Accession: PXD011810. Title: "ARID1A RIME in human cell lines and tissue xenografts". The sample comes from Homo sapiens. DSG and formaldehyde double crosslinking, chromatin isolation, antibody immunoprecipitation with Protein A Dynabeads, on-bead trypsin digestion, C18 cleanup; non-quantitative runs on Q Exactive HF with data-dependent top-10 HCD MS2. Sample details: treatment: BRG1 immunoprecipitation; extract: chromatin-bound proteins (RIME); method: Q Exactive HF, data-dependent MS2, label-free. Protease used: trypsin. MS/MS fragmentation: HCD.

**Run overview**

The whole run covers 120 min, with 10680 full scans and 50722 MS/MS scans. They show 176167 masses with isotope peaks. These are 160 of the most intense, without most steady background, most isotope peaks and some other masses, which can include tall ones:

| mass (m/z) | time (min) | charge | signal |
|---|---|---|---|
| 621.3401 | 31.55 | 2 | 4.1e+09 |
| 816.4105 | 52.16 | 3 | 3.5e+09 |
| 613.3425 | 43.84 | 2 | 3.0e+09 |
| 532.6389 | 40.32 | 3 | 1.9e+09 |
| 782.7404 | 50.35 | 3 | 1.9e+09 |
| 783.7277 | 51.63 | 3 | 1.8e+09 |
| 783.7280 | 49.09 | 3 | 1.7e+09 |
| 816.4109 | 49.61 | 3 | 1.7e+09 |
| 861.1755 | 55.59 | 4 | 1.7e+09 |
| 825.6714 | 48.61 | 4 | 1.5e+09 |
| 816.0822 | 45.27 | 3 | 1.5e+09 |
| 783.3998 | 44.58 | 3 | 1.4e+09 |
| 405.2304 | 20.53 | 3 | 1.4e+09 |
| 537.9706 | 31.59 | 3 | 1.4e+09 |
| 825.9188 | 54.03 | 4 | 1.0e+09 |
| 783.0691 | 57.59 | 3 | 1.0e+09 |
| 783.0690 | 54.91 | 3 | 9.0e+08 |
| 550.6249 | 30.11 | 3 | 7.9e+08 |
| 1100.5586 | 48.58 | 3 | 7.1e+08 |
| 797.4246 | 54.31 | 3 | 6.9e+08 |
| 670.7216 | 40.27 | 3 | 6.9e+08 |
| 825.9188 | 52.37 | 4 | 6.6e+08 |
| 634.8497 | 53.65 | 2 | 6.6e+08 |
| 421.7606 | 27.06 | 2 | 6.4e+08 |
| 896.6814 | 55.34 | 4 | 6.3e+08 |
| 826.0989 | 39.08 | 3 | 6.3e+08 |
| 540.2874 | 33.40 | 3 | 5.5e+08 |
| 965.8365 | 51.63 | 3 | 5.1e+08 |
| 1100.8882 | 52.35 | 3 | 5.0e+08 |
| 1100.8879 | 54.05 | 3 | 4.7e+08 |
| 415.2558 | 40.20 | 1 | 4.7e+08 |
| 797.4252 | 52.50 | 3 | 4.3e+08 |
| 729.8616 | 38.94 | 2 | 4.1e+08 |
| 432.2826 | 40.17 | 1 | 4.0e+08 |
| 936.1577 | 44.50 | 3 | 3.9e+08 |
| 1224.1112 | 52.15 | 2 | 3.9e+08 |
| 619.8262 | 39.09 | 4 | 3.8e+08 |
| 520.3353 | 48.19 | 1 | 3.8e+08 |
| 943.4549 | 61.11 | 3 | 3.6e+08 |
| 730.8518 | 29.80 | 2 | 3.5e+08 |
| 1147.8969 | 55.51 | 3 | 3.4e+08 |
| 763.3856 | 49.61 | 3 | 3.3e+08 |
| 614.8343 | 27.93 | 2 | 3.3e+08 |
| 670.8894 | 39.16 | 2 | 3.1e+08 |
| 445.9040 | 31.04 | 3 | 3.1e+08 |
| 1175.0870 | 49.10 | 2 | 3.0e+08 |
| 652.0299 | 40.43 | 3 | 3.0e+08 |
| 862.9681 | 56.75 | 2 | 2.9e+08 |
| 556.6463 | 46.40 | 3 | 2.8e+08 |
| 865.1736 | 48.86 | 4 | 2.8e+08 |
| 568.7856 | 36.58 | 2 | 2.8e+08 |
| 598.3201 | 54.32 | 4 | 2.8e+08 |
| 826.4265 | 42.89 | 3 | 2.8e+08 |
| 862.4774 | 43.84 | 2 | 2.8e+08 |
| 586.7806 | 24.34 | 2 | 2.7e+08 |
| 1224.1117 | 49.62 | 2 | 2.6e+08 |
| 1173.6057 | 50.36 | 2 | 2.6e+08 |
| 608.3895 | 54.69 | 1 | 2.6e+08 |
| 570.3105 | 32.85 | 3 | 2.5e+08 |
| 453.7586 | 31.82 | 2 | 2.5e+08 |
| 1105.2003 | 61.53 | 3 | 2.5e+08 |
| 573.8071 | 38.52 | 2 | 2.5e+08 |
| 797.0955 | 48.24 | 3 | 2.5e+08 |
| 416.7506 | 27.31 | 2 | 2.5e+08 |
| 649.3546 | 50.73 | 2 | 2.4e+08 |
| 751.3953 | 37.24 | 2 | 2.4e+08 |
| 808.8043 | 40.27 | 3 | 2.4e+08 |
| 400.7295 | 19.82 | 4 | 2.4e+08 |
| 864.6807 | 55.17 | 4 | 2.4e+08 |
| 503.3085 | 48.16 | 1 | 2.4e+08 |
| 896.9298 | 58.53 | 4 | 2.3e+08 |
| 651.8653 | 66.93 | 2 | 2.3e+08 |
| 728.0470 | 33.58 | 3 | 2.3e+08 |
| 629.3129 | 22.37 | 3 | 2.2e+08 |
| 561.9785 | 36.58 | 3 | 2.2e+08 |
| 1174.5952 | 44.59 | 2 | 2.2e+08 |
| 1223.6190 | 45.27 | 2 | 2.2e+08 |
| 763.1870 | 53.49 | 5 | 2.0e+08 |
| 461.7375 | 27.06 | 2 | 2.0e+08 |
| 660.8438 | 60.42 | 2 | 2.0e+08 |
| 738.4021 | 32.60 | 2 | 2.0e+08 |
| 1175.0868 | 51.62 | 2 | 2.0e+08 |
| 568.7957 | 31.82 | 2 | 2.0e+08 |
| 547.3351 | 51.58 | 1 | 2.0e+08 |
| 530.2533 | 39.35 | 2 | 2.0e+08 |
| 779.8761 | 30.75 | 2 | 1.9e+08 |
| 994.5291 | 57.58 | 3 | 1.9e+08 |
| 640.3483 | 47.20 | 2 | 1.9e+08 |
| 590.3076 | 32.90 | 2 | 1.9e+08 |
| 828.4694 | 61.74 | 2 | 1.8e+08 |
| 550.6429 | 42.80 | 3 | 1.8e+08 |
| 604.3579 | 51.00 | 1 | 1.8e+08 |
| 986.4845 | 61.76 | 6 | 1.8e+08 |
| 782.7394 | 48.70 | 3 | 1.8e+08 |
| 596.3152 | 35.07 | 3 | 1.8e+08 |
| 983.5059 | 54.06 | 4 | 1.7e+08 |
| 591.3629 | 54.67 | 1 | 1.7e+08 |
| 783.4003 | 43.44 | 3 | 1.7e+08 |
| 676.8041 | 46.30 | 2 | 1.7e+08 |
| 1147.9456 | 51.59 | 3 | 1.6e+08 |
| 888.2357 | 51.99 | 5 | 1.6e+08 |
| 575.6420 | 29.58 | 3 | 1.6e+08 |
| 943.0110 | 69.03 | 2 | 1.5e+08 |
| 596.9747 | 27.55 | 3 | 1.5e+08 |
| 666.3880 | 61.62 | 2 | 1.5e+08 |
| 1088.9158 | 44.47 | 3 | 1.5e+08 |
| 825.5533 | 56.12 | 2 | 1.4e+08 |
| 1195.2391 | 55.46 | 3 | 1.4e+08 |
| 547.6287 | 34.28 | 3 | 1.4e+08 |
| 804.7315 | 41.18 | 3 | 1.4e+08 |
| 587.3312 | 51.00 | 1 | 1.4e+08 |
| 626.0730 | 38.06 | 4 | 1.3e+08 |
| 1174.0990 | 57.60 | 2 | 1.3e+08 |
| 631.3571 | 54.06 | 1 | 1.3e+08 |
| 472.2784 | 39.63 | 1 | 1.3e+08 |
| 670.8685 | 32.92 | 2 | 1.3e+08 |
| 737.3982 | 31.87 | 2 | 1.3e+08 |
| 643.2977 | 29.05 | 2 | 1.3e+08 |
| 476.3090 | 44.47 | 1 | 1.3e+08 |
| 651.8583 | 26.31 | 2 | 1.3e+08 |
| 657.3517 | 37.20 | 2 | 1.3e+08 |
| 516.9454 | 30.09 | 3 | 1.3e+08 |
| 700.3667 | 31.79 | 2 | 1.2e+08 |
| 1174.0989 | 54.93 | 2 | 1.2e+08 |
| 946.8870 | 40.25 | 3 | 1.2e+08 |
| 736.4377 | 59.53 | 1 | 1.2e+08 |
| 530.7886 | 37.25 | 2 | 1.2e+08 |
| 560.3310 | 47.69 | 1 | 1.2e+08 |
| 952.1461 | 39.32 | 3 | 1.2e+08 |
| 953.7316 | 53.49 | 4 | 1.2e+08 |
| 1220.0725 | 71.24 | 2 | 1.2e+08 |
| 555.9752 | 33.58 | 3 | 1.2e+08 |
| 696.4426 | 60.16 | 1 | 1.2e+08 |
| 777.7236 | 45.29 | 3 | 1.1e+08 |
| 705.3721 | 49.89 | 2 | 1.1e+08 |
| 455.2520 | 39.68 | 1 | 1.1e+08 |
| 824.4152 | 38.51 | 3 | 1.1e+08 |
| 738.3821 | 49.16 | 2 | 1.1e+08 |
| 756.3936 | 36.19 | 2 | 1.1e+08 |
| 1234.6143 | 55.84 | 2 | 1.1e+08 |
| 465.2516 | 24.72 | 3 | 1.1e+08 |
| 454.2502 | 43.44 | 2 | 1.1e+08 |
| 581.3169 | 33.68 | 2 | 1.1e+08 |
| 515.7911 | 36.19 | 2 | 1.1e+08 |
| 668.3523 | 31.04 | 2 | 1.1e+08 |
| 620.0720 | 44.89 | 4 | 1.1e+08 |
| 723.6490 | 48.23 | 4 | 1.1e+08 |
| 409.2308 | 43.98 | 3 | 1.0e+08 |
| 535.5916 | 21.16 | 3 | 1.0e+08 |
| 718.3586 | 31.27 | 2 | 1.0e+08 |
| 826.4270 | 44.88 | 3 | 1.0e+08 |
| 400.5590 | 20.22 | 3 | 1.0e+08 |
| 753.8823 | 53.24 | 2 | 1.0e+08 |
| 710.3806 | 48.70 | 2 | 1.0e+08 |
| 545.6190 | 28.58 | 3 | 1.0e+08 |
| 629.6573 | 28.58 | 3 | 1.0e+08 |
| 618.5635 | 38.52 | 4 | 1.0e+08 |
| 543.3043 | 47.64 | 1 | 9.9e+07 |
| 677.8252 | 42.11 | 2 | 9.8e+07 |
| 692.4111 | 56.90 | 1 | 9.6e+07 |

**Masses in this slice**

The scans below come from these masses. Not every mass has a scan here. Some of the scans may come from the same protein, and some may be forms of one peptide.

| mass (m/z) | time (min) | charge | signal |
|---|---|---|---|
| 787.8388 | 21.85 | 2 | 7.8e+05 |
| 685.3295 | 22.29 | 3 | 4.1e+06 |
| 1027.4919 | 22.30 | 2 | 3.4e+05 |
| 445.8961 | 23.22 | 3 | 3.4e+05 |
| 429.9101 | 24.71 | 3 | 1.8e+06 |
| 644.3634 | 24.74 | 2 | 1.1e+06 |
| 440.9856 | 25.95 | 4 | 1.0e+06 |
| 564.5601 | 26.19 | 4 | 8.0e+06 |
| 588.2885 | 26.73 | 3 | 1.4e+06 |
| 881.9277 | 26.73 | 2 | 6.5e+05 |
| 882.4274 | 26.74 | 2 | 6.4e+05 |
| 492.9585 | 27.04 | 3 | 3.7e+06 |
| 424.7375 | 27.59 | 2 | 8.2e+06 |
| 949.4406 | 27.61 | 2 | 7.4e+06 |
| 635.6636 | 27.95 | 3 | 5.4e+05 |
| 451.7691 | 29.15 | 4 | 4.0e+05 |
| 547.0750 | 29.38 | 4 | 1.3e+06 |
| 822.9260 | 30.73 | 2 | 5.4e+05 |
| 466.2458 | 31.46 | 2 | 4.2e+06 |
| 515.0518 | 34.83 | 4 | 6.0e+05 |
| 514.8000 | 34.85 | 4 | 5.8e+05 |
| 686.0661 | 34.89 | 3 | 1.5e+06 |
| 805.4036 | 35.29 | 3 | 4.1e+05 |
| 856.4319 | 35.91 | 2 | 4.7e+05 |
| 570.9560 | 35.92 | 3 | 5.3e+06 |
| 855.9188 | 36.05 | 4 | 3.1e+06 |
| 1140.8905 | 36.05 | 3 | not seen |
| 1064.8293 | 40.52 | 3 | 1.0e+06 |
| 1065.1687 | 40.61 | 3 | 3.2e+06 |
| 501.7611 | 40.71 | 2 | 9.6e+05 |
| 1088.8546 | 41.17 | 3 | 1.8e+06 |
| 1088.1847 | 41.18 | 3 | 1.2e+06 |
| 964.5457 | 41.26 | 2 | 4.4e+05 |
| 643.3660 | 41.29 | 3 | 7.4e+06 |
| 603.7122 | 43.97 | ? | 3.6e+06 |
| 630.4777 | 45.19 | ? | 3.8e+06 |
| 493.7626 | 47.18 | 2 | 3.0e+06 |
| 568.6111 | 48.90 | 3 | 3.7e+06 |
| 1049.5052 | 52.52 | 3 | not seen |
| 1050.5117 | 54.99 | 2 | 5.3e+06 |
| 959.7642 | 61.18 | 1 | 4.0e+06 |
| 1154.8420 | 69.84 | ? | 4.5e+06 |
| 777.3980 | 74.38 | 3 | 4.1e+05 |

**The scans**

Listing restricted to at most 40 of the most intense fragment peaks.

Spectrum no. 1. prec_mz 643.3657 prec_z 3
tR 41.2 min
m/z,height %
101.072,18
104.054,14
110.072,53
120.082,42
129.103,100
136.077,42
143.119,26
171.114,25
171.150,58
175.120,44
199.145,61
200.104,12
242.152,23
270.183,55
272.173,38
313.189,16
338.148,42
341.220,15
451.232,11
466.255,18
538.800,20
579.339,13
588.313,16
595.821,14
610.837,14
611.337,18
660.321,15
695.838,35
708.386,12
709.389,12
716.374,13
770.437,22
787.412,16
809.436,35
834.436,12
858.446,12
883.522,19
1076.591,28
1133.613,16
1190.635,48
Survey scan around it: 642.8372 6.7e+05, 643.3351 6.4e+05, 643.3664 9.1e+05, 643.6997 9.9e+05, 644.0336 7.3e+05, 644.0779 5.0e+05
Matched peaks: 175.120 [y1], 272.173 [y2], 466.255 [y4], 579.339 [y5], 708.386 [y6], 809.436 [y7], 1076.591 [y10], 538.800 [y10++], 1133.613 [y11], 1190.635 [y12], 595.821 [y12++], 709.389 [y15++], 199.145 [b2], 270.183 [b3], 171.150 [a2], 143.119 [VA-CO internal], 171.114 [VA internal], 200.104 [AAG internal], 242.152 [AVA internal], 313.189 [AVAA internal], 341.220 [VAVA internal], 110.072 [Imm-H]
First choice: VVAVAAAGVGGPGLTELGHPR (confidence 99%)
Protein: Transcription factor Gibbin (AHDC1, Q5TGY3)

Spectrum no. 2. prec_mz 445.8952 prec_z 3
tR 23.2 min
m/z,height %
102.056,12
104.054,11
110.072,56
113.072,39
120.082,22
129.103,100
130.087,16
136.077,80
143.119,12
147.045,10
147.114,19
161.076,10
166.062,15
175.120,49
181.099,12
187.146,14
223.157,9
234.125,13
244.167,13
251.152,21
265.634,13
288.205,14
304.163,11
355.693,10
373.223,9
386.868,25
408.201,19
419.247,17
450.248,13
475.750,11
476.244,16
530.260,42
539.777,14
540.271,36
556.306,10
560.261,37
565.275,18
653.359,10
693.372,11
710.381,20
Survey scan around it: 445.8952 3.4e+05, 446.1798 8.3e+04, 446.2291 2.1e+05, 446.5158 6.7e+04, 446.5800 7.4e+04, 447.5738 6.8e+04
Matched peaks: 175.120 [y1], 288.205 [y2], 419.247 [y3], 556.306 [y4], 653.359 [y5], 710.381 [y6], 355.693 [y6++], 408.201 [y10+++], 251.152 [b2], 223.157 [a2], 104.054 [Imm-M], 110.072 [Imm-H]
First choice: LHDM[+15.9949]LGPHMLR (confidence 99%)
Protein: Chromodomain-helicase-DNA-binding protein 4 (CHD4, Q14839)

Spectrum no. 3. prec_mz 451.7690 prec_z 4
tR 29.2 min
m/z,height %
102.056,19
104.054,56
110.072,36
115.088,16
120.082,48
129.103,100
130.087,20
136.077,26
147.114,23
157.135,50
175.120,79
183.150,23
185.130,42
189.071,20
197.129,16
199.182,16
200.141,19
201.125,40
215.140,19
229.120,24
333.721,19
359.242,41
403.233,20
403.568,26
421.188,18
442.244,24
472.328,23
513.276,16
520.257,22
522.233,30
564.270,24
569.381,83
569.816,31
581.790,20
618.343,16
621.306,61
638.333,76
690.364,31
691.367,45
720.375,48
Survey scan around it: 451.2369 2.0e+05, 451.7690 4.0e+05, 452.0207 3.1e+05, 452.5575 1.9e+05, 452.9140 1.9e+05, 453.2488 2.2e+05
Matched peaks: 175.120 [y1], 359.242 [y3], 472.328 [y4], 569.381 [y5], 333.721 [y6++], 442.244 [b4], 513.276 [b9++], 569.816 [b10++], 618.343 [b11++]
First choice: GLRN[+0.9840]DKDKPLPPLLAR (confidence 85%)
Protein: Chromodomain-helicase-DNA-binding protein 4 (CHD4, Q14839)

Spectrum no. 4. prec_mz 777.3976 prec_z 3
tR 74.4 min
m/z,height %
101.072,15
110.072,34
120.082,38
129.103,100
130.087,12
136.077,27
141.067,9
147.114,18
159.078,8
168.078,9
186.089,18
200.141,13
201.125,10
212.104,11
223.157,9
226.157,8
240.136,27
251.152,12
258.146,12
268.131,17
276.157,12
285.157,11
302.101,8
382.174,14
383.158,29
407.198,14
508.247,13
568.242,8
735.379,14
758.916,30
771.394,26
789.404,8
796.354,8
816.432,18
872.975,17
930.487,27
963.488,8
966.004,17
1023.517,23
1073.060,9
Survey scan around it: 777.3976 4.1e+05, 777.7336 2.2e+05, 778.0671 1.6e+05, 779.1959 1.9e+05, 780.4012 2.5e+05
Matched peaks: 147.114 [y1], 276.157 [y2], 407.198 [y3], 508.247 [y4], 735.379 [y6], 963.488 [y8], 758.916 [y13++], 816.432 [y14++], 872.975 [y15++], 930.487 [y16++], 966.004 [y17++], 1023.517 [y18++], 1073.060 [y19++], 186.089 [b2], 285.157 [b3], 129.103 [y1-H2O], 130.087 [y1-NH3], 258.146 [y2-H2O], 168.078 [b2-H2O], 268.131 [b3-NH3], 382.174 [b4-H2O], 383.158 [b4-NH3], 568.242 [b6-H2O], 796.354 [b8-H2O], 789.404 [b15-H2O++], 101.072 [a1], 771.394 [prec-H2O+++], 302.101 [DAD internal]
First choice: QGVDADIN[+0.9840]GLRQVLDNLTMEK (confidence 98%)
Protein: Keratin, type I cytoskeletal 9 (KRT9, P35527) (or a close relative), a common contaminant

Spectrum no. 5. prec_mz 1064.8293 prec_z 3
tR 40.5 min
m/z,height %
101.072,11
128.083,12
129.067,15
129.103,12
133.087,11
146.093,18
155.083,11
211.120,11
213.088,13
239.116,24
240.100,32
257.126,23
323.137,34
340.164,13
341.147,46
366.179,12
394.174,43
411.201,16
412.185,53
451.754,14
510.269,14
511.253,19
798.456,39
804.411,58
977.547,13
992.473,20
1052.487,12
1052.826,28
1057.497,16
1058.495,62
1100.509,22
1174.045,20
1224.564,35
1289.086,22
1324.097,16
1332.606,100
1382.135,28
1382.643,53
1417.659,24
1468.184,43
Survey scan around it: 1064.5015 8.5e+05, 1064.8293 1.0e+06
Matched peaks: 451.754 [y9++], 804.411 [y15++], 1100.509 [y21++], 1174.045 [y22++], 1224.564 [y23++], 1289.086 [y24++], 1332.606 [y25++], 1382.135 [y26++], 1417.659 [y27++], 1468.184 [y28++], 257.126 [b2], 992.473 [b9], 1324.097 [y25-NH3++], 239.116 [b2-H2O], 240.100 [b2-NH3], 340.164 [b3-H2O], 341.147 [b3-NH3], 411.201 [b4-H2O], 412.185 [b4-NH3], 510.269 [b5-H2O], 511.253 [b5-NH3], 101.072 [a1], 1058.495 [prec-H2O+++], 1382.643 [y26++ 13C]
First choice: QQTAVSETFSESSSDSTQFNQPVGGGGFRR selected as M+1 (confidence 90%)
Protein: Transcription factor Gibbin (AHDC1, Q5TGY3)

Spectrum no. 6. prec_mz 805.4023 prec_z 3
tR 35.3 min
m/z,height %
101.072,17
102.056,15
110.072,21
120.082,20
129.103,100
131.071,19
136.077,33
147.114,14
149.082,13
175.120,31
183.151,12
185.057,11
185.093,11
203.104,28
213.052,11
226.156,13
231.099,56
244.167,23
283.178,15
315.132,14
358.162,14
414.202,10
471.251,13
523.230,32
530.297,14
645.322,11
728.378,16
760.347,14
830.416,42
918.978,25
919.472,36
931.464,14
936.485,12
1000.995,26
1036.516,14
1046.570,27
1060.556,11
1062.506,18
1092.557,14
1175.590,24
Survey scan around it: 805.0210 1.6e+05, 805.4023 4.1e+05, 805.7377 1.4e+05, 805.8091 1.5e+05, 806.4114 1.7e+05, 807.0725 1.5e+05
Matched peaks: 175.120 [y1], 830.416 [y8], 931.464 [y9], 1062.506 [y10], 1175.590 [y11], 918.978 [y17++], 1092.557 [y20++], 231.099 [b2], 1060.556 [y20-CH4SO++], 203.104 [a2], 414.202 [TPQS internal], 101.072 [Imm-Q], 102.056 [Imm-E], 110.072 [Imm-H], 919.472 [y17++ 13C]
First choice: TELSM[+15.9949]PIQSHVIMTPQSQSAGR (confidence 90%)
Protein: Cyclic AMP-dependent transcription factor ATF-7 (ATF7, P17544)

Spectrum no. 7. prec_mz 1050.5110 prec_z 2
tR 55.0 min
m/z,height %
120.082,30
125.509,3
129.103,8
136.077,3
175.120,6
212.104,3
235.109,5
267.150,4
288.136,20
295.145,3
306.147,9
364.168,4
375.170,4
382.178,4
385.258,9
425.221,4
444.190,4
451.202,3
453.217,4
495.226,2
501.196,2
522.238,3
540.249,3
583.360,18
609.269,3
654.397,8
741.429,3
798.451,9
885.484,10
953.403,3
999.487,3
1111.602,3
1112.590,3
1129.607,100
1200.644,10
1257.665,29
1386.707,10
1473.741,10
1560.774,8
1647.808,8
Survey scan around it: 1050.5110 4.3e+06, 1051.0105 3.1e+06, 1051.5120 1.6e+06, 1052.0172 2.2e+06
Matched peaks: 175.120 [y1], 385.258 [y3], 583.360 [y5], 654.397 [y6], 741.429 [y7], 798.451 [y8], 885.484 [y9], 1129.607 [y11], 1200.644 [y12], 1257.665 [y13], 1386.707 [y14], 1473.741 [y15], 1560.774 [y16], 1647.808 [y17], 306.147 [b3], 453.217 [b4], 540.249 [b5], 1111.602 [y11-H2O], 1112.590 [y11-NH3], 288.136 [b3-H2O], 522.238 [b5-H2O], 609.269 [b6-H2O], 953.403 [b10-H2O], 425.221 [a4], 235.109 [SF internal], 267.150 [FF-CO internal], 295.145 [FF internal], 364.168 [SFF-H2O internal], 382.178 [SFF internal], 120.082 [Imm-F]
First choice: ASFFSSSEGAPFSGSAPTPLR (confidence 99%)
Protein: Transcription factor Gibbin (AHDC1, Q5TGY3)

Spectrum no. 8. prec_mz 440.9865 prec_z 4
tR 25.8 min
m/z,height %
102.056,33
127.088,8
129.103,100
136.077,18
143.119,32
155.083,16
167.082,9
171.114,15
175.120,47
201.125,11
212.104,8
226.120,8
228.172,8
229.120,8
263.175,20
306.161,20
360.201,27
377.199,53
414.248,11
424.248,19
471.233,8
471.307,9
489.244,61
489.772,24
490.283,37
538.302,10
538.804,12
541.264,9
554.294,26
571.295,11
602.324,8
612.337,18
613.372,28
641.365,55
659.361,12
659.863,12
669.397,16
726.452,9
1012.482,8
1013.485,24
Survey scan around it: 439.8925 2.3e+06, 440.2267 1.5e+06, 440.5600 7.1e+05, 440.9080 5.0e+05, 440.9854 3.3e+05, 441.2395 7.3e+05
Matched peaks: 175.120 [y1], 424.248 [y8++], 489.772 [y9++], 554.294 [y10++], 659.361 [y12++], 541.264 [b5], 571.295 [b10++], 602.324 [y11-NH3++], 102.056 [Imm-E], 659.863 [y12++ 13C]
First choice: ADKEPLEMARPPGPPR (confidence 90%)
Protein: Transcription factor Gibbin (AHDC1, Q5TGY3)

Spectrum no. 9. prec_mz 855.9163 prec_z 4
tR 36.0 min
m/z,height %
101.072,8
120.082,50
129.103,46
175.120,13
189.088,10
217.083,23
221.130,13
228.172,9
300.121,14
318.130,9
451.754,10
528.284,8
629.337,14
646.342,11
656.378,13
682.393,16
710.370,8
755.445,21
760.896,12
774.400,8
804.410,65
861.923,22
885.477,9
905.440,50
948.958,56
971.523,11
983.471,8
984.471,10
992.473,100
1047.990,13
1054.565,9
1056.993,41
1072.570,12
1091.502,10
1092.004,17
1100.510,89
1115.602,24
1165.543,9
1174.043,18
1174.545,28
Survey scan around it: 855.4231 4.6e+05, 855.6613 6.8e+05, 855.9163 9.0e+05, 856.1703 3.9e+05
Matched peaks: 175.120 [y1], 451.754 [y9++], 646.342 [y12++], 710.370 [y13++], 760.896 [y14++], 804.410 [y15++], 861.923 [y16++], 905.440 [y17++], 948.958 [y18++], 992.473 [y19++], 1056.993 [y20++], 1100.510 [y21++], 1174.043 [y22++], 228.172 [b2], 656.378 [b6], 755.445 [b7], 971.523 [b9], 1072.570 [b10], 885.477 [y9-NH3], 983.471 [y19-H2O++], 1047.990 [y20-H2O++], 1091.502 [y21-H2O++], 1092.004 [y21-NH3++], 1054.565 [b10-H2O], 189.088 [ST internal], 217.083 [SE internal], 300.121 [SET-H2O internal], 318.130 [SET internal], 101.072 [Imm-Q], 120.082 [Imm-F], 1174.545 [y22++ 13C]
First choice: VKQQTAVSETFSESSSDSTQFNQPVGGGGFRR selected as M+2 (confidence 98%)
Protein: Transcription factor Gibbin (AHDC1, Q5TGY3)

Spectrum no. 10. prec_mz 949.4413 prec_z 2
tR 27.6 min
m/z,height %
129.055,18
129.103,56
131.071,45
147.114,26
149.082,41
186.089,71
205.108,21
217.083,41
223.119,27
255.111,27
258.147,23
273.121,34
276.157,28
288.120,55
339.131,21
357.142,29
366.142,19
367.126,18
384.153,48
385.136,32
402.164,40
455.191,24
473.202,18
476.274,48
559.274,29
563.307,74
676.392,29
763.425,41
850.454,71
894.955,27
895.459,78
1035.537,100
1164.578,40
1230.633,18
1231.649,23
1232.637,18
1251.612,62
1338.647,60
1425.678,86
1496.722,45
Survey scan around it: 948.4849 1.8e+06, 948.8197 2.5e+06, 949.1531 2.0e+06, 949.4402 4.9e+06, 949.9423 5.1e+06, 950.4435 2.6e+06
Matched peaks: 147.114 [y1], 276.157 [y2], 476.274 [y4], 563.307 [y5], 676.392 [y6], 763.425 [y7], 850.454 [y8], 1035.537 [y10], 1164.578 [y11], 1251.612 [y12], 1338.647 [y13], 1425.678 [y14], 1496.722 [y15], 186.089 [b2], 273.121 [b3], 402.164 [b4], 473.202 [b5], 129.103 [y1-H2O], 258.147 [y2-H2O], 255.111 [b3-H2O], 384.153 [b4-H2O], 385.136 [b4-NH3], 455.191 [b5-H2O], 217.083 [SE internal], 288.120 [SEA internal]
First choice: ANSEASSSEGQSSLSSLEK (confidence 99%)
Protein: Transcription factor Gibbin (AHDC1, Q5TGY3)

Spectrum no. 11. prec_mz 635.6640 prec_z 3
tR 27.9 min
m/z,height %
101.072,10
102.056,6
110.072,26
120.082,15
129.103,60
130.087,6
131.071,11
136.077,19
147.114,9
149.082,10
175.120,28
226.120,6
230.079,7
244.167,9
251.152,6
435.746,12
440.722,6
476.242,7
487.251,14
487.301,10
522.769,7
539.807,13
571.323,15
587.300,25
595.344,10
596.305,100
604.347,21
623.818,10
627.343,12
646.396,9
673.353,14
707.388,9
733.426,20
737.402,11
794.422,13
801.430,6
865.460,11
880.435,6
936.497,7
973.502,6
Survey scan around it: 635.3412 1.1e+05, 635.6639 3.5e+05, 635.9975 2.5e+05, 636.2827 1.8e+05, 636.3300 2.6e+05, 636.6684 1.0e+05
Matched peaks: 175.120 [y1], 487.301 [y4], 707.388 [y6], 794.422 [y7], 865.460 [y8], 936.497 [y9], 251.152 [b2], 880.435 [b9-H2O], 440.722 [b9-H2O++], 476.242 [b10-H2O++], 110.072 [Imm-H], 120.082 [Imm-F], 136.077 [Imm-Y]
First choice: HLGFPTSASAAASGYPSKR (confidence 90%)
Protein: Transcription factor Gibbin (AHDC1, Q5TGY3)

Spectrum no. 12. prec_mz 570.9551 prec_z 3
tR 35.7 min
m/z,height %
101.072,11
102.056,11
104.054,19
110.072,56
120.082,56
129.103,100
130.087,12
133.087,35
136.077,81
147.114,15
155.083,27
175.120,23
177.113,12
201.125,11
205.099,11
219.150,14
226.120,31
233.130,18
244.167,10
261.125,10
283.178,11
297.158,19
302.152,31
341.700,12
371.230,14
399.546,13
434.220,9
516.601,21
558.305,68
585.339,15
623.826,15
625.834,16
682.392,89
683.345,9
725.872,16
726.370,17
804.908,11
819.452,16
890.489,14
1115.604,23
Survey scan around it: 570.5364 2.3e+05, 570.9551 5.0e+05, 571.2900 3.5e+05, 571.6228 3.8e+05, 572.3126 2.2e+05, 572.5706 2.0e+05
Matched peaks: 147.114 [y1], 244.167 [y2], 585.339 [y7], 682.392 [y8], 341.700 [y8++], 819.452 [y9], 890.489 [y10], 1115.604 [y12], 558.305 [y12++], 623.826 [y13++], 725.872 [y15++], 516.601 [y16+++], 261.125 [b2], 129.103 [y1-H2O], 130.087 [y1-NH3], 283.178 [y3-H2O], 233.130 [a2], 155.083 [PG internal], 205.099 [GF internal], 226.120 [PQ internal], 297.158 [PQA internal], 302.152 [PGF internal], 434.220 [PQAH internal], 101.072 [Imm-Q], 104.054 [Imm-M], 110.072 [Imm-H], 120.082 [Imm-F], 136.077 [Imm-Y], 726.370 [y15++ 13C]
First choice: YPGFMPQAHPGLGGGPK (confidence 99%)
Protein: Transcription factor Gibbin (AHDC1, Q5TGY3)

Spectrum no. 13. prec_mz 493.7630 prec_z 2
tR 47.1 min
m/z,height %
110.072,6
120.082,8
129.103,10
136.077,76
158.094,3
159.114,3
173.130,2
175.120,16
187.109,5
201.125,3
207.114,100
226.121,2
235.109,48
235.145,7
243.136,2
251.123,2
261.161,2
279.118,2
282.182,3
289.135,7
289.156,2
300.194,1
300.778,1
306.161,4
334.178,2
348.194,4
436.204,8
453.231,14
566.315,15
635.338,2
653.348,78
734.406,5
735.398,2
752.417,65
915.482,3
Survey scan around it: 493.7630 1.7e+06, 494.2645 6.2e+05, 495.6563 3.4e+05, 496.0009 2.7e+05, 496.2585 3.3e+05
Matched peaks: 175.120 [y1], 306.161 [y2], 453.231 [y3], 566.315 [y4], 653.348 [y5], 752.417 [y6], 915.482 [y7], 235.109 [b2], 334.178 [b3], 158.094 [y1-NH3], 289.135 [y2-NH3], 436.204 [y3-NH3], 635.338 [y5-H2O], 734.406 [y6-H2O], 207.114 [a2], 159.114 [VS-CO internal], 173.130 [SL-CO internal], 187.109 [VS internal], 201.125 [SL internal], 251.123 [FM-CO internal], 261.161 [LF internal], 279.118 [FM internal], 282.182 [VSL-H2O internal], 300.194 [VSL internal], 348.194 [SLF internal], 120.082 [Imm-F], 136.077 [Imm-Y]
First choice: AYVSLFMR (confidence 99%)
Protein: Chromodomain-helicase-DNA-binding protein 4 (CHD4, Q14839) (or a close relative)

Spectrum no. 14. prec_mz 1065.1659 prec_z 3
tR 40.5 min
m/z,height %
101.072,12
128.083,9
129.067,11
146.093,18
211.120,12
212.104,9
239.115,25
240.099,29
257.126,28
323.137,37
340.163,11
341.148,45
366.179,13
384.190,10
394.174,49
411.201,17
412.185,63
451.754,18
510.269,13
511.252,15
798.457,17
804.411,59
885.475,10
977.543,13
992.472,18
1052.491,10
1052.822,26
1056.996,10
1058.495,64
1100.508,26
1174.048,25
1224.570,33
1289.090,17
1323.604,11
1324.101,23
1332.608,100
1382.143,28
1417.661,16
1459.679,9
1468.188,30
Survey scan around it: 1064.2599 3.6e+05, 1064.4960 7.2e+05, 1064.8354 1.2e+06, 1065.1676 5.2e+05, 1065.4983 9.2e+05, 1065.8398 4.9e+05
Matched peaks: 451.754 [y9++], 804.411 [y15++], 1056.996 [y20++], 1100.508 [y21++], 1174.048 [y22++], 1224.570 [y23++], 1289.090 [y24++], 1332.608 [y25++], 1382.143 [y26++], 1417.661 [y27++], 1468.188 [y28++], 257.126 [b2], 992.472 [b9], 885.475 [y9-NH3], 1323.604 [y25-H2O++], 1324.101 [y25-NH3++], 1459.679 [y28-NH3++], 239.115 [b2-H2O], 240.099 [b2-NH3], 340.163 [b3-H2O], 341.148 [b3-NH3], 411.201 [b4-H2O], 412.185 [b4-NH3], 510.269 [b5-H2O], 511.252 [b5-NH3], 101.072 [a1], 1058.495 [prec-H2O+++]
First choice: QQTAVSETFSESSSDSTQFNQPVGGGGFRR selected as M+2 (confidence 90%)
Protein: Transcription factor Gibbin (AHDC1, Q5TGY3)

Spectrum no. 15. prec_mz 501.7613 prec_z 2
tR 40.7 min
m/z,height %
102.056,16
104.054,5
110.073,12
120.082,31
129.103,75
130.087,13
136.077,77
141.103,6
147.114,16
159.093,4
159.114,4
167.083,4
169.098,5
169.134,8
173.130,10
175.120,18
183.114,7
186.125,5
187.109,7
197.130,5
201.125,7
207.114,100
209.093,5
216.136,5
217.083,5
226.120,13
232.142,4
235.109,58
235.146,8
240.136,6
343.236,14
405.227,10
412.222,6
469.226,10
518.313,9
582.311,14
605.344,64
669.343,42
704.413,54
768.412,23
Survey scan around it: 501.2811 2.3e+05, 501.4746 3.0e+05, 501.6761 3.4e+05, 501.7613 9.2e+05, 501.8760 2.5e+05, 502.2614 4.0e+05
Relative to scan 13, the neutral mass is about 16.00 Da heavier. Shared peaks include scan 13's b2 and y1. Moved by the same mass: that scan's y3 to 469.226, y4 to 582.311, y5 to 669.343, y6 to 768.412.
Matched peaks: 175.120 [y1], 469.226 [y3], 582.311 [y4], 669.343 [y5], 768.412 [y6], 235.109 [b2], 405.227 [y3-CH4SO], 518.313 [y4-CH4SO], 605.344 [y5-CH4SO], 704.413 [y6-CH4SO], 207.114 [a2], 159.114 [VS-CO internal], 169.098 [VS-H2O internal], 173.130 [SL-CO internal], 183.114 [SL-H2O internal], 187.109 [VS internal], 201.125 [SL internal], 104.054 [Imm-M], 120.082 [Imm-F], 136.077 [Imm-Y]
First choice: AYVSLFM[+15.9949]R (confidence 99%)
Protein: Chromodomain-helicase-DNA-binding protein 4 (CHD4, Q14839) (or a close relative)

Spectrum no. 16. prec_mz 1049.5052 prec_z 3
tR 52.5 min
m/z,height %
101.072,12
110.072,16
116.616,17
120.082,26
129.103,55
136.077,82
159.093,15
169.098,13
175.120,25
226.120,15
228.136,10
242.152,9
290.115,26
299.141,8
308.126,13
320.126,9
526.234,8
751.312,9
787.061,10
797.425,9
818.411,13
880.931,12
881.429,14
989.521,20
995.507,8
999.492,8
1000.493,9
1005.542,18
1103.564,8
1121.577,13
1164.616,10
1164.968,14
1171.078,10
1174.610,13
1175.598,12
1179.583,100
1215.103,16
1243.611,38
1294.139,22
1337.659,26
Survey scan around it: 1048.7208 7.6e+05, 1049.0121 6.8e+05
Matched peaks: 175.120 [y1], 1179.583 [y20++], 1215.103 [y21++], 1243.611 [y22++], 1294.139 [y23++], 1337.659 [y24++], 308.126 [b3], 1000.493 [y8-NH3], 1171.078 [y20-NH3++], 290.115 [b3-H2O], 169.098 [AP internal], 226.120 [GAP internal], 228.136 [NL internal], 101.072 [Imm-Q], 120.082 [Imm-F], 136.077 [Imm-Y]
First choice: GSYYSTGAPSGQTELSQERQNLFTGYFR selected as M+2 (confidence 90%)
Protein: Transcription factor Gibbin (AHDC1, Q5TGY3)

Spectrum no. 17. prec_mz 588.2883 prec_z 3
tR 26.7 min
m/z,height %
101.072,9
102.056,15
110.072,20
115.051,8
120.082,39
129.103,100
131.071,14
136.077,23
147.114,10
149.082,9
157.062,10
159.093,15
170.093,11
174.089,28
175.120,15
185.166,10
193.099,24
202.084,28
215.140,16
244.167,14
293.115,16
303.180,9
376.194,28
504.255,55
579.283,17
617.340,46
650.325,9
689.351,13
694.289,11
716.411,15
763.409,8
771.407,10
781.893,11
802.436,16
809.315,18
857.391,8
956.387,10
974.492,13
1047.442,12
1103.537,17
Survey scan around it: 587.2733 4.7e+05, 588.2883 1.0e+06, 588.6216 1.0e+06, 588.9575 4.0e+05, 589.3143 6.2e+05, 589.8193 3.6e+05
Matched peaks: 376.194 [y3], 504.255 [y4], 617.340 [y5], 716.411 [y6], 974.492 [y8], 1103.537 [y9], 202.084 [b2], 1047.442 [b9], 115.051 [y1-H2O], 174.089 [a2], 101.072 [Imm-Q], 102.056 [Imm-E], 159.093 [Imm-W]
First choice: NSSGWKEEEVLQSRN (confidence 99%)
Protein: ETS-related transcription factor Elf-3 (ELF3, P78545)

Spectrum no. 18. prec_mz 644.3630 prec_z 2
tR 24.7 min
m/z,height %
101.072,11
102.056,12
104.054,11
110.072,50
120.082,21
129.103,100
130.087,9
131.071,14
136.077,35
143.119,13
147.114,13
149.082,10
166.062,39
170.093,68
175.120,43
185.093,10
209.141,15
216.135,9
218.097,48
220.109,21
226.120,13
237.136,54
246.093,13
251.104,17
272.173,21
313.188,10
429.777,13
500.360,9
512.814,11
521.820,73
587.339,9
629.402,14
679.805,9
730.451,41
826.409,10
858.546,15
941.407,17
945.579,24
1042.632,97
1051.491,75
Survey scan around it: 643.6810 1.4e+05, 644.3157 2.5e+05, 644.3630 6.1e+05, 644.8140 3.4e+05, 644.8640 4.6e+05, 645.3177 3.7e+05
Matched peaks: 175.120 [y1], 500.360 [y4], 629.402 [y5], 730.451 [y6], 858.546 [y7], 429.777 [y7++], 945.579 [y8], 1042.632 [y9], 521.820 [y9++], 587.339 [y10++], 246.093 [b2], 512.814 [y9-H2O++], 218.097 [a2], 313.188 [PSK internal], 102.056 [Imm-E], 104.054 [Imm-M]
First choice: NMPSKTELIVR (confidence 99%)
Protein: Chromodomain-helicase-DNA-binding protein 4 (CHD4, Q14839)

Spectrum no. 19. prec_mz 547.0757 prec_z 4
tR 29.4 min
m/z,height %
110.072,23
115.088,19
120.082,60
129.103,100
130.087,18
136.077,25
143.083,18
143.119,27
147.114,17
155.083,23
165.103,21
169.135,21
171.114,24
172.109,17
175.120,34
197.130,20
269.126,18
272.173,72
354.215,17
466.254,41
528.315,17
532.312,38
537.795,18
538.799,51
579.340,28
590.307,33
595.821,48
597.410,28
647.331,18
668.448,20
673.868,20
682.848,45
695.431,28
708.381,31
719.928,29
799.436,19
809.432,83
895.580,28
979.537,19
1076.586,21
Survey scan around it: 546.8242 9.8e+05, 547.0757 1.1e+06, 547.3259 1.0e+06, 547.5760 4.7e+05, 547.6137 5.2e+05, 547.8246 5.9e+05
Matched peaks: 175.120 [y1], 272.173 [y2], 466.254 [y4], 579.340 [y5], 708.381 [y6], 809.432 [y7], 979.537 [y9], 1076.586 [y10], 538.799 [y10++], 595.821 [y12++], 673.868 [y14++], 129.103 [b2++], 895.580 [b10], 115.088 [AA-CO internal], 143.083 [AA internal], 143.119 [VA-CO internal], 155.083 [GP internal], 171.114 [VA internal], 269.126 [GGPG internal], 110.072 [Imm-H]
First choice: KKVVAVAAAGVGGPGLTELGHPR selected as M+1 (confidence 99%)
Protein: Transcription factor Gibbin (AHDC1, Q5TGY3)

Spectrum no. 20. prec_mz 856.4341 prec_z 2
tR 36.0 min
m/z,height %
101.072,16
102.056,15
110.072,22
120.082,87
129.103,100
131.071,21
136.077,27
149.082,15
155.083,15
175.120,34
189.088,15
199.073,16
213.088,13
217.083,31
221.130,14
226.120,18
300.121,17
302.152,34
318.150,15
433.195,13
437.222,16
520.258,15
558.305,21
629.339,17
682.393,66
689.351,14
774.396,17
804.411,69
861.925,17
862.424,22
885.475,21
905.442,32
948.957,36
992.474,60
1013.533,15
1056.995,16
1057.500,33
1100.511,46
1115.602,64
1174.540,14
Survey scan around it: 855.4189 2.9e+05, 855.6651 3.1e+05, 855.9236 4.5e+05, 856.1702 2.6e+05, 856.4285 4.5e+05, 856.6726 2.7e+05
Matched peaks: 682.393 [y8], 1115.602 [y12], 558.305 [y12++], 774.396 [y16++], 318.150 [b3], 129.103 [y1-H2O], 302.152 [PGF internal], 433.195 [PGFM internal], 101.072 [Imm-Q], 110.072 [Imm-H], 120.082 [Imm-F], 136.077 [Imm-Y]
First choice: YPGFMPQAHPGLGGGPK selected as M+1 (confidence 70%)
Protein: Transcription factor Gibbin (AHDC1, Q5TGY3), if the peptide is right

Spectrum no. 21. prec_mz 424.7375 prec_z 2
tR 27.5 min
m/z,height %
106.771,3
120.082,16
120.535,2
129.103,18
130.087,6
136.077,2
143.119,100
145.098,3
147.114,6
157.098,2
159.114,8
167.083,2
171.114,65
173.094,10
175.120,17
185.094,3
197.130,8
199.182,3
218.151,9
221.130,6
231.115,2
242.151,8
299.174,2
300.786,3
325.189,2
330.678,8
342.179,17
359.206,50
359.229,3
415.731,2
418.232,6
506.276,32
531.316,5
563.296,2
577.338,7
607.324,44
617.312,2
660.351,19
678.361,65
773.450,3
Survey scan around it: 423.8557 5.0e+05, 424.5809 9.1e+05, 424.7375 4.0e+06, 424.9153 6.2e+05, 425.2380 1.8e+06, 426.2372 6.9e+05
Matched peaks: 175.120 [y1], 359.206 [y3], 506.276 [y4], 607.324 [y5], 678.361 [y6], 171.114 [b2], 242.151 [b3], 342.179 [y3-NH3], 660.351 [y6-H2O], 330.678 [y6-H2O++], 325.189 [b4-H2O], 143.119 [a2], 415.731 [prec-H2O++], 145.098 [AT-CO internal], 157.098 [PS-CO internal], 167.083 [PS-H2O internal], 173.094 [AT internal], 185.094 [PS internal], 120.082 [Imm-F]
First choice: GLATFPSR (confidence 99%)
Protein: Transcription factor Gibbin (AHDC1, Q5TGY3)

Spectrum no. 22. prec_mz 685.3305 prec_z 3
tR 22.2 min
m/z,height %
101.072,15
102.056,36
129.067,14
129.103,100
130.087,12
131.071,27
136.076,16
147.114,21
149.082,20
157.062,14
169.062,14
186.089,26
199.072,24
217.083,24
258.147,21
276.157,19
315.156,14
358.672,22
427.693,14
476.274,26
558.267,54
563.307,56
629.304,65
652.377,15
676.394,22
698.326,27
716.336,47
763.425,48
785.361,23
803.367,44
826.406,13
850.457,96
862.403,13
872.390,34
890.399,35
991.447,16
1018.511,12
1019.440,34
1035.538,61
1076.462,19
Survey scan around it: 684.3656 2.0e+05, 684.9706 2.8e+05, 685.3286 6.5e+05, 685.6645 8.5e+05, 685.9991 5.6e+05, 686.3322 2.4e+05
Relative to scan 10, the neutral mass is about 156.10 Da heavier. Shared peaks include scan 10's y1, y2, y4, y5, y6, y7, y8 and y10. Shifted by that mass: that scan's b4 to 558.267 (b5 here), b5 to 629.304 (b6 here).
Matched peaks: 147.114 [y1], 276.157 [y2], 476.274 [y4], 563.307 [y5], 676.394 [y6], 763.425 [y7], 850.457 [y8], 1035.538 [y10], 558.267 [b5], 629.304 [b6], 315.156 [b6++], 716.336 [b7], 358.672 [b7++], 803.367 [b8], 890.399 [b9], 1019.440 [b10], 1076.462 [b11], 129.103 [y1-H2O], 130.087 [y1-NH3], 258.147 [y2-H2O], 1018.511 [y10-NH3], 698.326 [b7-H2O], 785.361 [b8-H2O], 872.390 [b9-H2O], 862.403 [a9], 991.447 [a10], 186.089 [AN internal], 199.072 [SE-H2O internal], 217.083 [SE internal], 101.072 [Imm-Q], 102.056 [Imm-E]
First choice: RANSEASSSEGQSSLSSLEK (confidence 99%)
Protein: Transcription factor Gibbin (AHDC1, Q5TGY3)

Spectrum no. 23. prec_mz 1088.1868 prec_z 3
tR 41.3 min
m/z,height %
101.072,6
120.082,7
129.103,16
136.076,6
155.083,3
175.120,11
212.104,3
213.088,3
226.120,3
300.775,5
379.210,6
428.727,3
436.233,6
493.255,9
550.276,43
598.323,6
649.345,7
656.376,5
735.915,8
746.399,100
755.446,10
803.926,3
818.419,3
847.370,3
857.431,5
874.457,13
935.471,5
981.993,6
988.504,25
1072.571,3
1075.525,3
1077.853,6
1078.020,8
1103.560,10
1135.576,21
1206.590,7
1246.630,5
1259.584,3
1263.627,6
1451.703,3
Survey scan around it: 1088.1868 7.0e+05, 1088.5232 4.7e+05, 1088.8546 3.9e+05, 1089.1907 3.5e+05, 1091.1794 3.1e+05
Matched peaks: 175.120 [y1], 379.210 [y3], 436.233 [y4], 493.255 [y5], 550.276 [y6], 649.345 [y7], 746.399 [y8], 874.457 [y9], 988.504 [y10], 1135.576 [y11], 1263.627 [y12], 1451.703 [y14], 656.376 [b6], 755.446 [b7], 1072.571 [b10], 857.431 [y9-NH3], 226.120 [QP internal], 101.072 [Imm-Q], 120.082 [Imm-F]
First choice: VKQQTAVSETFSESSSDSTQFNQPVGGGGFR (confidence 98%)
Protein: Transcription factor Gibbin (AHDC1, Q5TGY3)

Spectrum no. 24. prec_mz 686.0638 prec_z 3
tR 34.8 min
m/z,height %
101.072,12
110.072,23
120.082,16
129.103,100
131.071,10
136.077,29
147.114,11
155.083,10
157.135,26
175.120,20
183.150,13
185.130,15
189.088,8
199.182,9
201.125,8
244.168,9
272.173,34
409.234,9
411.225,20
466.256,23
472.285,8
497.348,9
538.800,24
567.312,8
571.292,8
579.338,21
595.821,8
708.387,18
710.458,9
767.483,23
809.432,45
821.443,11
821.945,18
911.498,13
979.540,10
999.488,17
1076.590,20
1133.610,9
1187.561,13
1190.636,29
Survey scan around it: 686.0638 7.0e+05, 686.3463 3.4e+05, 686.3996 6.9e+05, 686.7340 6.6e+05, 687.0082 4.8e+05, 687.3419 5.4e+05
Compared with scan 1, the neutral mass is about 128.09 Da heavier. Recurring here: that scan's y5, y6, y7, y10, y10++, y11, y12 and y12++.
Matched peaks: 175.120 [y1], 272.173 [y2], 409.234 [y3], 466.256 [y4], 579.338 [y5], 708.387 [y6], 809.432 [y7], 979.540 [y9], 1076.590 [y10], 538.800 [y10++], 1133.610 [y11], 567.312 [y11++], 1190.636 [y12], 595.821 [y12++], 497.348 [b5], 710.458 [b8], 767.483 [b9], 821.443 [y18-NH3++], 155.083 [GP internal], 110.072 [Imm-H], 821.945 [y18-NH3++ 13C]
First choice: KVVAVAAAGVGGPGLTELGHPR (confidence 99%)
Protein: Transcription factor Gibbin (AHDC1, Q5TGY3)

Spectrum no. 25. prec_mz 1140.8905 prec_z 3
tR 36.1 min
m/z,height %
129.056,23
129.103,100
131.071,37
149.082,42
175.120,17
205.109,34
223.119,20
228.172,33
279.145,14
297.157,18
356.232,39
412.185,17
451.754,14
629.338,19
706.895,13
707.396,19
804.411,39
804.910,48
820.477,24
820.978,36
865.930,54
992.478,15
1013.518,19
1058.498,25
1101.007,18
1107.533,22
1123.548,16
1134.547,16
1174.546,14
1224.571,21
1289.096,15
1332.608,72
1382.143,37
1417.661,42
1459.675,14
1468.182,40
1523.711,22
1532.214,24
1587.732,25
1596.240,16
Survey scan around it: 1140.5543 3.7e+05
Matched peaks: 175.120 [y1], 451.754 [y9++], 804.411 [y15++], 992.478 [y19++], 1224.571 [y23++], 1289.096 [y24++], 1332.608 [y25++], 1382.143 [y26++], 1417.661 [y27++], 1468.182 [y28++], 1532.214 [y29++], 1596.240 [y30++], 228.172 [b2], 356.232 [b3], 1459.675 [y28-NH3++], 1523.711 [y29-NH3++], 1587.732 [y30-NH3++], 1134.547 [prec-NH3+++], 804.910 [y15++ 13C]
First choice: VKQQTAVSETFSESSSDSTQFNQPVGGGGFRR selected as M+2 (confidence 90%)
Protein: Transcription factor Gibbin (AHDC1, Q5TGY3)

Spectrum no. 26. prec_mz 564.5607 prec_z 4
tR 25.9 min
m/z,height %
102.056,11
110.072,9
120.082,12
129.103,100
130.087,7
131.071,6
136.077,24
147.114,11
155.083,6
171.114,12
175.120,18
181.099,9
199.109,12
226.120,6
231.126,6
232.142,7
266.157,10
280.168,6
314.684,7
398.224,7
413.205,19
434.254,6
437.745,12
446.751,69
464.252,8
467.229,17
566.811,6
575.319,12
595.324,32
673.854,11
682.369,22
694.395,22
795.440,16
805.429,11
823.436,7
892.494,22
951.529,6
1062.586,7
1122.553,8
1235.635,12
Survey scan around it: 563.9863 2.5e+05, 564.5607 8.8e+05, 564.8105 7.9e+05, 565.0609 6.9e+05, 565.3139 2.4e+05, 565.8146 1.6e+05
Matched peaks: 175.120 [y1], 467.229 [y3], 595.324 [y4], 694.395 [y5], 795.440 [y6], 398.224 [y6++], 892.494 [y7], 446.751 [y7++], 951.529 [b8], 575.319 [b10++], 682.369 [b12++], 437.745 [y7-H2O++], 566.811 [b10-NH3++], 673.854 [b12-NH3++], 171.114 [TP-CO internal], 181.099 [TP-H2O internal], 199.109 [TP internal], 413.205 [PTVD internal], 102.056 [Imm-E], 136.077 [Imm-Y]
First choice: KLERPPETPTVDPTVKYER (confidence 90%)
Protein: Chromodomain-helicase-DNA-binding protein 4 (CHD4, Q14839)

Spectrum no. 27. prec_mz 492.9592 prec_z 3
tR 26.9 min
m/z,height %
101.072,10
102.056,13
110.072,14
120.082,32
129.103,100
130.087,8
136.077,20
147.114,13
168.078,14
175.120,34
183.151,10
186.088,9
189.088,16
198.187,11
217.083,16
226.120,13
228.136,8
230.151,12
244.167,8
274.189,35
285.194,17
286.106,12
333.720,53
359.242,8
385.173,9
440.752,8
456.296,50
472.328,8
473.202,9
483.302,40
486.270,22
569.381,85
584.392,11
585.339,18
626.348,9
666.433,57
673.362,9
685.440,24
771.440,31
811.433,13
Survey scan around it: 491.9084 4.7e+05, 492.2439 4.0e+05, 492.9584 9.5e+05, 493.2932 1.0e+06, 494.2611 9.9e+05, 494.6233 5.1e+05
Against scan 3, this peptide measures about 327.19 Da lighter. Shared peaks include scan 3's y1, y3, y4, y5 and y6++.
Matched peaks: 175.120 [y1], 359.242 [y3], 472.328 [y4], 569.381 [y5], 285.194 [y5++], 666.433 [y6], 333.720 [y6++], 473.202 [b4], 811.433 [b7]
First choice: NDKDKPLPPLLAR (confidence 99%)
Protein: Chromodomain-helicase-DNA-binding protein 4 (CHD4, Q14839)

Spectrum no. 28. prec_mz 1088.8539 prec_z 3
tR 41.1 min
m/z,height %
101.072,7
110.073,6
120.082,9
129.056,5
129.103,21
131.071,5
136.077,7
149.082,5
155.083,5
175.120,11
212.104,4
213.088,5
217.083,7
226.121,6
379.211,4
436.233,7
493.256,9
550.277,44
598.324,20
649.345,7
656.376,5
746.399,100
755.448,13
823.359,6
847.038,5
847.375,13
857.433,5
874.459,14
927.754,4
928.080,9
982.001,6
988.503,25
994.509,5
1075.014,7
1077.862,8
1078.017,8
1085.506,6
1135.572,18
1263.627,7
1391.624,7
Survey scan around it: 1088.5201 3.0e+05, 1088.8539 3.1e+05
Matched peaks: 175.120 [y1], 379.211 [y3], 436.233 [y4], 493.256 [y5], 550.277 [y6], 649.345 [y7], 746.399 [y8], 874.459 [y9], 988.503 [y10], 1135.572 [y11], 1263.627 [y12], 656.376 [b6], 755.448 [b7], 857.433 [y9-NH3], 217.083 [SE internal], 226.121 [QP internal], 101.072 [Imm-Q], 120.082 [Imm-F]
First choice: VKQQTAVSETFSESSSDSTQFNQPVGGGGFR selected as M+2 (confidence 90%)
Protein: Transcription factor Gibbin (AHDC1, Q5TGY3)

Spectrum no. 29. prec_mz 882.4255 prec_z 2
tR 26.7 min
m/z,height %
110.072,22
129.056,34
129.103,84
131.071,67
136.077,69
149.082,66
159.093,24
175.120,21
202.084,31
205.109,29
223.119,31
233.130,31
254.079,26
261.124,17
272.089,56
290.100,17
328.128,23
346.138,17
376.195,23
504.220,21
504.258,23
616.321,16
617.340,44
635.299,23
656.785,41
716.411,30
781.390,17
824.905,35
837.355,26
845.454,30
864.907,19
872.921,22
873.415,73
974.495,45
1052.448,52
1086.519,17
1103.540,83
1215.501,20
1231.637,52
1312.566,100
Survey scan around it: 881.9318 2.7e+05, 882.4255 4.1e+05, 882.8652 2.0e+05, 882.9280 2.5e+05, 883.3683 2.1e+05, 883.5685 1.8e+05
Matched peaks: 376.195 [y3], 504.258 [y4], 617.340 [y5], 716.411 [y6], 845.454 [y7], 974.495 [y8], 1103.540 [y9], 1231.637 [y10], 616.321 [y10++], 781.390 [y13++], 824.905 [y14++], 202.084 [b2], 346.138 [b4], 1086.519 [y9-NH3], 272.089 [b3-NH3], 328.128 [b4-H2O], 261.124 [a3], 872.921 [prec-H2O++], 873.415 [prec-NH3++], 159.093 [Imm-W]
First choice: NSSGWKEEEVLQSRN selected as M+1 (confidence 98%)
Protein: ETS-related transcription factor Elf-3 (ELF3, P78545)

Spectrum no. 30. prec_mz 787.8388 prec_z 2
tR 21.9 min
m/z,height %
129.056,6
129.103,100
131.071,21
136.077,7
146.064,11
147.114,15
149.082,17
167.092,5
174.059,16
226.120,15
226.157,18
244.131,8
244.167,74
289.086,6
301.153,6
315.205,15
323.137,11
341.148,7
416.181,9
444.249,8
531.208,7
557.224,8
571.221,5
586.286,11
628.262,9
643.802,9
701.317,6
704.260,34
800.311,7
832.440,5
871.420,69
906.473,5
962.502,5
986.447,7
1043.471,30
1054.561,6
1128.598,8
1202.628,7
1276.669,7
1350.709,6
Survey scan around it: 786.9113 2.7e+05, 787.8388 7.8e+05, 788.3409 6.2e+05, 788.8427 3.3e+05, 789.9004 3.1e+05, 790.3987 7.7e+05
Matched peaks: 147.114 [y1], 244.167 [y2], 315.205 [y3], 444.249 [y4], 871.420 [y8], 986.447 [y9], 1043.471 [y10], 586.286 [y11++], 643.802 [y12++], 701.317 [y13++], 174.059 [b1], 289.086 [b2], 704.260 [b6], 129.103 [y1-H2O], 226.157 [y2-H2O], 571.221 [b5-H2O], 146.064 [a1], 244.131 [DK internal], 301.153 [DKG internal], 416.181 [DDKG internal], 557.224 [PSNEE internal], 628.262 [PSNEEA internal]
First choice: [+42.0106]-MDDKGDPSNEEAPK (confidence 99%)
Protein: Death-inducer obliterator 1 (DIDO1, Q9BTC0)

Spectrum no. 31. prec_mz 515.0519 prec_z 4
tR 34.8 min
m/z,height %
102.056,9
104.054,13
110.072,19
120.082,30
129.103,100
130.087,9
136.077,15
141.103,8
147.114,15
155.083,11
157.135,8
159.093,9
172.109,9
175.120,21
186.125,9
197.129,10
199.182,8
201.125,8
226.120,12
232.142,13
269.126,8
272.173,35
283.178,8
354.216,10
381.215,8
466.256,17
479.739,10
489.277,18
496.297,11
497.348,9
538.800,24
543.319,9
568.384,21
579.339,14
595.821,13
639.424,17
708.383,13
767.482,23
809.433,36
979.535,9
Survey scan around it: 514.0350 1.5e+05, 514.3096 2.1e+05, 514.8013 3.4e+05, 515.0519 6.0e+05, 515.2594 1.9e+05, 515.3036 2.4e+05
Matched peaks: 175.120 [y1], 272.173 [y2], 466.256 [y4], 579.339 [y5], 708.383 [y6], 809.433 [y7], 979.535 [y9], 538.800 [y10++], 595.821 [y12++], 497.348 [b5], 568.384 [b6], 639.424 [b7], 767.482 [b9], 155.083 [GP internal], 269.126 [GGPG internal], 102.056 [Imm-E], 110.072 [Imm-H]
First choice: KVVAVAAAGVGGPGLTELGHPR selected as M+1 (confidence 99%)
Protein: Transcription factor Gibbin (AHDC1, Q5TGY3)

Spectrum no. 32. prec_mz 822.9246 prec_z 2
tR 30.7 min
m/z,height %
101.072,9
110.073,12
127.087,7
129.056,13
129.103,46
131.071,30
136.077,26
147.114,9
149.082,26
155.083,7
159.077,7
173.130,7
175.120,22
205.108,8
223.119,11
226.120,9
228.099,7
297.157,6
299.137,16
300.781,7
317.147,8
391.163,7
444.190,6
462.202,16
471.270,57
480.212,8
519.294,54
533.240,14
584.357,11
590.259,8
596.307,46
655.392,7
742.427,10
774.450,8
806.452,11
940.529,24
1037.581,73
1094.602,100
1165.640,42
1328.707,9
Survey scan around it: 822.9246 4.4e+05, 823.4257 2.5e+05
Matched peaks: 175.120 [y1], 471.270 [y4], 584.357 [y5], 655.392 [y6], 742.427 [y7], 940.529 [y9], 1037.581 [y10], 519.294 [y10++], 1094.602 [y11], 1165.640 [y12], 1328.707 [y13], 159.077 [b2], 317.147 [b4], 480.212 [b5], 299.137 [b4-H2O], 462.202 [b5-H2O], 533.240 [b6-H2O], 590.259 [b7-H2O], 127.087 [GP-CO internal], 155.083 [GP internal], 226.120 [AGP internal], 297.157 [PAQ internal], 101.072 [Imm-Q], 136.077 [Imm-Y]
First choice: ASGTYAGPPTSALPAQR (confidence 99%)
Protein: Transcription factor Gibbin (AHDC1, Q5TGY3)

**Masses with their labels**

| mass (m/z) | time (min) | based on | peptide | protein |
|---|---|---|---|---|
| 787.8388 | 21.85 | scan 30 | [+42.0106]-MDDKGDPSNEEAPK | DIDO1 |
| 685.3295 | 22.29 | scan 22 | RANSEASSSEGQSSLSSLEK | AHDC1 |
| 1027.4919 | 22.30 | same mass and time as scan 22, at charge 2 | RANSEASSSEGQSSLSSLEK | AHDC1 |
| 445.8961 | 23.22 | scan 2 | LHDM[+15.9949]LGPHMLR | CHD4 |
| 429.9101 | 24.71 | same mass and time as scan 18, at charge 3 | NMPSKTELIVR | CHD4 |
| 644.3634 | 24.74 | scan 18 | NMPSKTELIVR | CHD4 |
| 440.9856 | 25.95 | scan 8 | ADKEPLEMARPPGPPR | AHDC1 |
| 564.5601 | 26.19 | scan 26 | KLERPPETPTVDPTVKYER | CHD4 |
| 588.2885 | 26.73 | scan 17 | NSSGWKEEEVLQSRN | ELF3 |
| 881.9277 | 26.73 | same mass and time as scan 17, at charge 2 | NSSGWKEEEVLQSRN | ELF3 |
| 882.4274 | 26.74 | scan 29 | NSSGWKEEEVLQSRN selected as M+1 | ELF3 |
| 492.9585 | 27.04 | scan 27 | NDKDKPLPPLLAR | CHD4 |
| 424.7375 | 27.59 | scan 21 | GLATFPSR | AHDC1 |
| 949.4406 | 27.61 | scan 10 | ANSEASSSEGQSSLSSLEK | AHDC1 |
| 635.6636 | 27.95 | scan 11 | HLGFPTSASAAASGYPSKR | AHDC1 |
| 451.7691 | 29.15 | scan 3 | GLRN[+0.9840]DKDKPLPPLLAR | CHD4 |
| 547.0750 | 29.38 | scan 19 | KKVVAVAAAGVGGPGLTELGHPR selected as M+1 | AHDC1 |
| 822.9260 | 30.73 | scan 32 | ASGTYAGPPTSALPAQR | AHDC1 |
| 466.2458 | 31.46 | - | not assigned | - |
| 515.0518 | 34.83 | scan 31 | KVVAVAAAGVGGPGLTELGHPR selected as M+1 | AHDC1 |
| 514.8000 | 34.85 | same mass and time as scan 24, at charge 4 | KVVAVAAAGVGGPGLTELGHPR | AHDC1 |
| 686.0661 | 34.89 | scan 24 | KVVAVAAAGVGGPGLTELGHPR | AHDC1 |
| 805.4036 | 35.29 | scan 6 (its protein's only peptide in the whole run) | TELSM[+15.9949]PIQSHVIMTPQSQSAGR | ATF7 (rests on one peptide) |
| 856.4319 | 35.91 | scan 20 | YPGFMPQAHPGLGGGPK selected as M+1 (uncertain) | AHDC1, if the peptide is right |
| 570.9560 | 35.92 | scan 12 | YPGFMPQAHPGLGGGPK | AHDC1 |
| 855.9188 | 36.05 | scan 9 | VKQQTAVSETFSESSSDSTQFNQPVGGGGFRR selected as M+2 | AHDC1 |
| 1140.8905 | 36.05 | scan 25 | VKQQTAVSETFSESSSDSTQFNQPVGGGGFRR selected as M+2 | AHDC1 |
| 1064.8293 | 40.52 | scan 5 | QQTAVSETFSESSSDSTQFNQPVGGGGFRR selected as M+1 | AHDC1 |
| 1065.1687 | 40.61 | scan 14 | QQTAVSETFSESSSDSTQFNQPVGGGGFRR selected as M+2 | AHDC1 |
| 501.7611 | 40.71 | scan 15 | AYVSLFM[+15.9949]R | CHD4 (or a close relative) |
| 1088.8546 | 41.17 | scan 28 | VKQQTAVSETFSESSSDSTQFNQPVGGGGFR selected as M+2 | AHDC1 |
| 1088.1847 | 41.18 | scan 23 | VKQQTAVSETFSESSSDSTQFNQPVGGGGFR | AHDC1 |
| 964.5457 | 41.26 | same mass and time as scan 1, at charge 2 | VVAVAAAGVGGPGLTELGHPR | AHDC1 |
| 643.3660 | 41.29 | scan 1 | VVAVAAAGVGGPGLTELGHPR | AHDC1 |
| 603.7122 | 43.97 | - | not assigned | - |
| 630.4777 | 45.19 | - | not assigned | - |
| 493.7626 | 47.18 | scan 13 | AYVSLFMR | CHD4 (or a close relative) |
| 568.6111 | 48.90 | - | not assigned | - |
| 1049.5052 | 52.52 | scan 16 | GSYYSTGAPSGQTELSQERQNLFTGYFR selected as M+2 | AHDC1 |
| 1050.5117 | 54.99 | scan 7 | ASFFSSSEGAPFSGSAPTPLR | AHDC1 |
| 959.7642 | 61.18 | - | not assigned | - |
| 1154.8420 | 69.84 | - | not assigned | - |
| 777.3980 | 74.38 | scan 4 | QGVDADIN[+0.9840]GLRQVLDNLTMEK | KRT9 (or a close relative), a contaminant |

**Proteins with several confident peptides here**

- Scans 1, 5, 7, 8, 9, 10, 11, 12, 14, 16, 19, 21, 22, 23, 24, 25, 28, 31 and 32: 15 peptides of Transcription factor Gibbin (AHDC1, Q5TGY3). These scans cover residues 702-724, 814-841, 867-891, 1035-1055, 1153-1203, 1246-1264, 1514-1529 and 1566-1582 of its 1603 residues. Scan 20 may belong here too.
- Scans 2, 3, 13, 15, 18, 26 and 27: 6 peptides of Chromodomain-helicase-DNA-binding protein 4 (CHD4, Q14839). These scans cover residues 696-714, 946-956, 965-975, 1391-1406 and 1458-1465 of its 1912 residues. 1 of the peptides could also come from a close relative.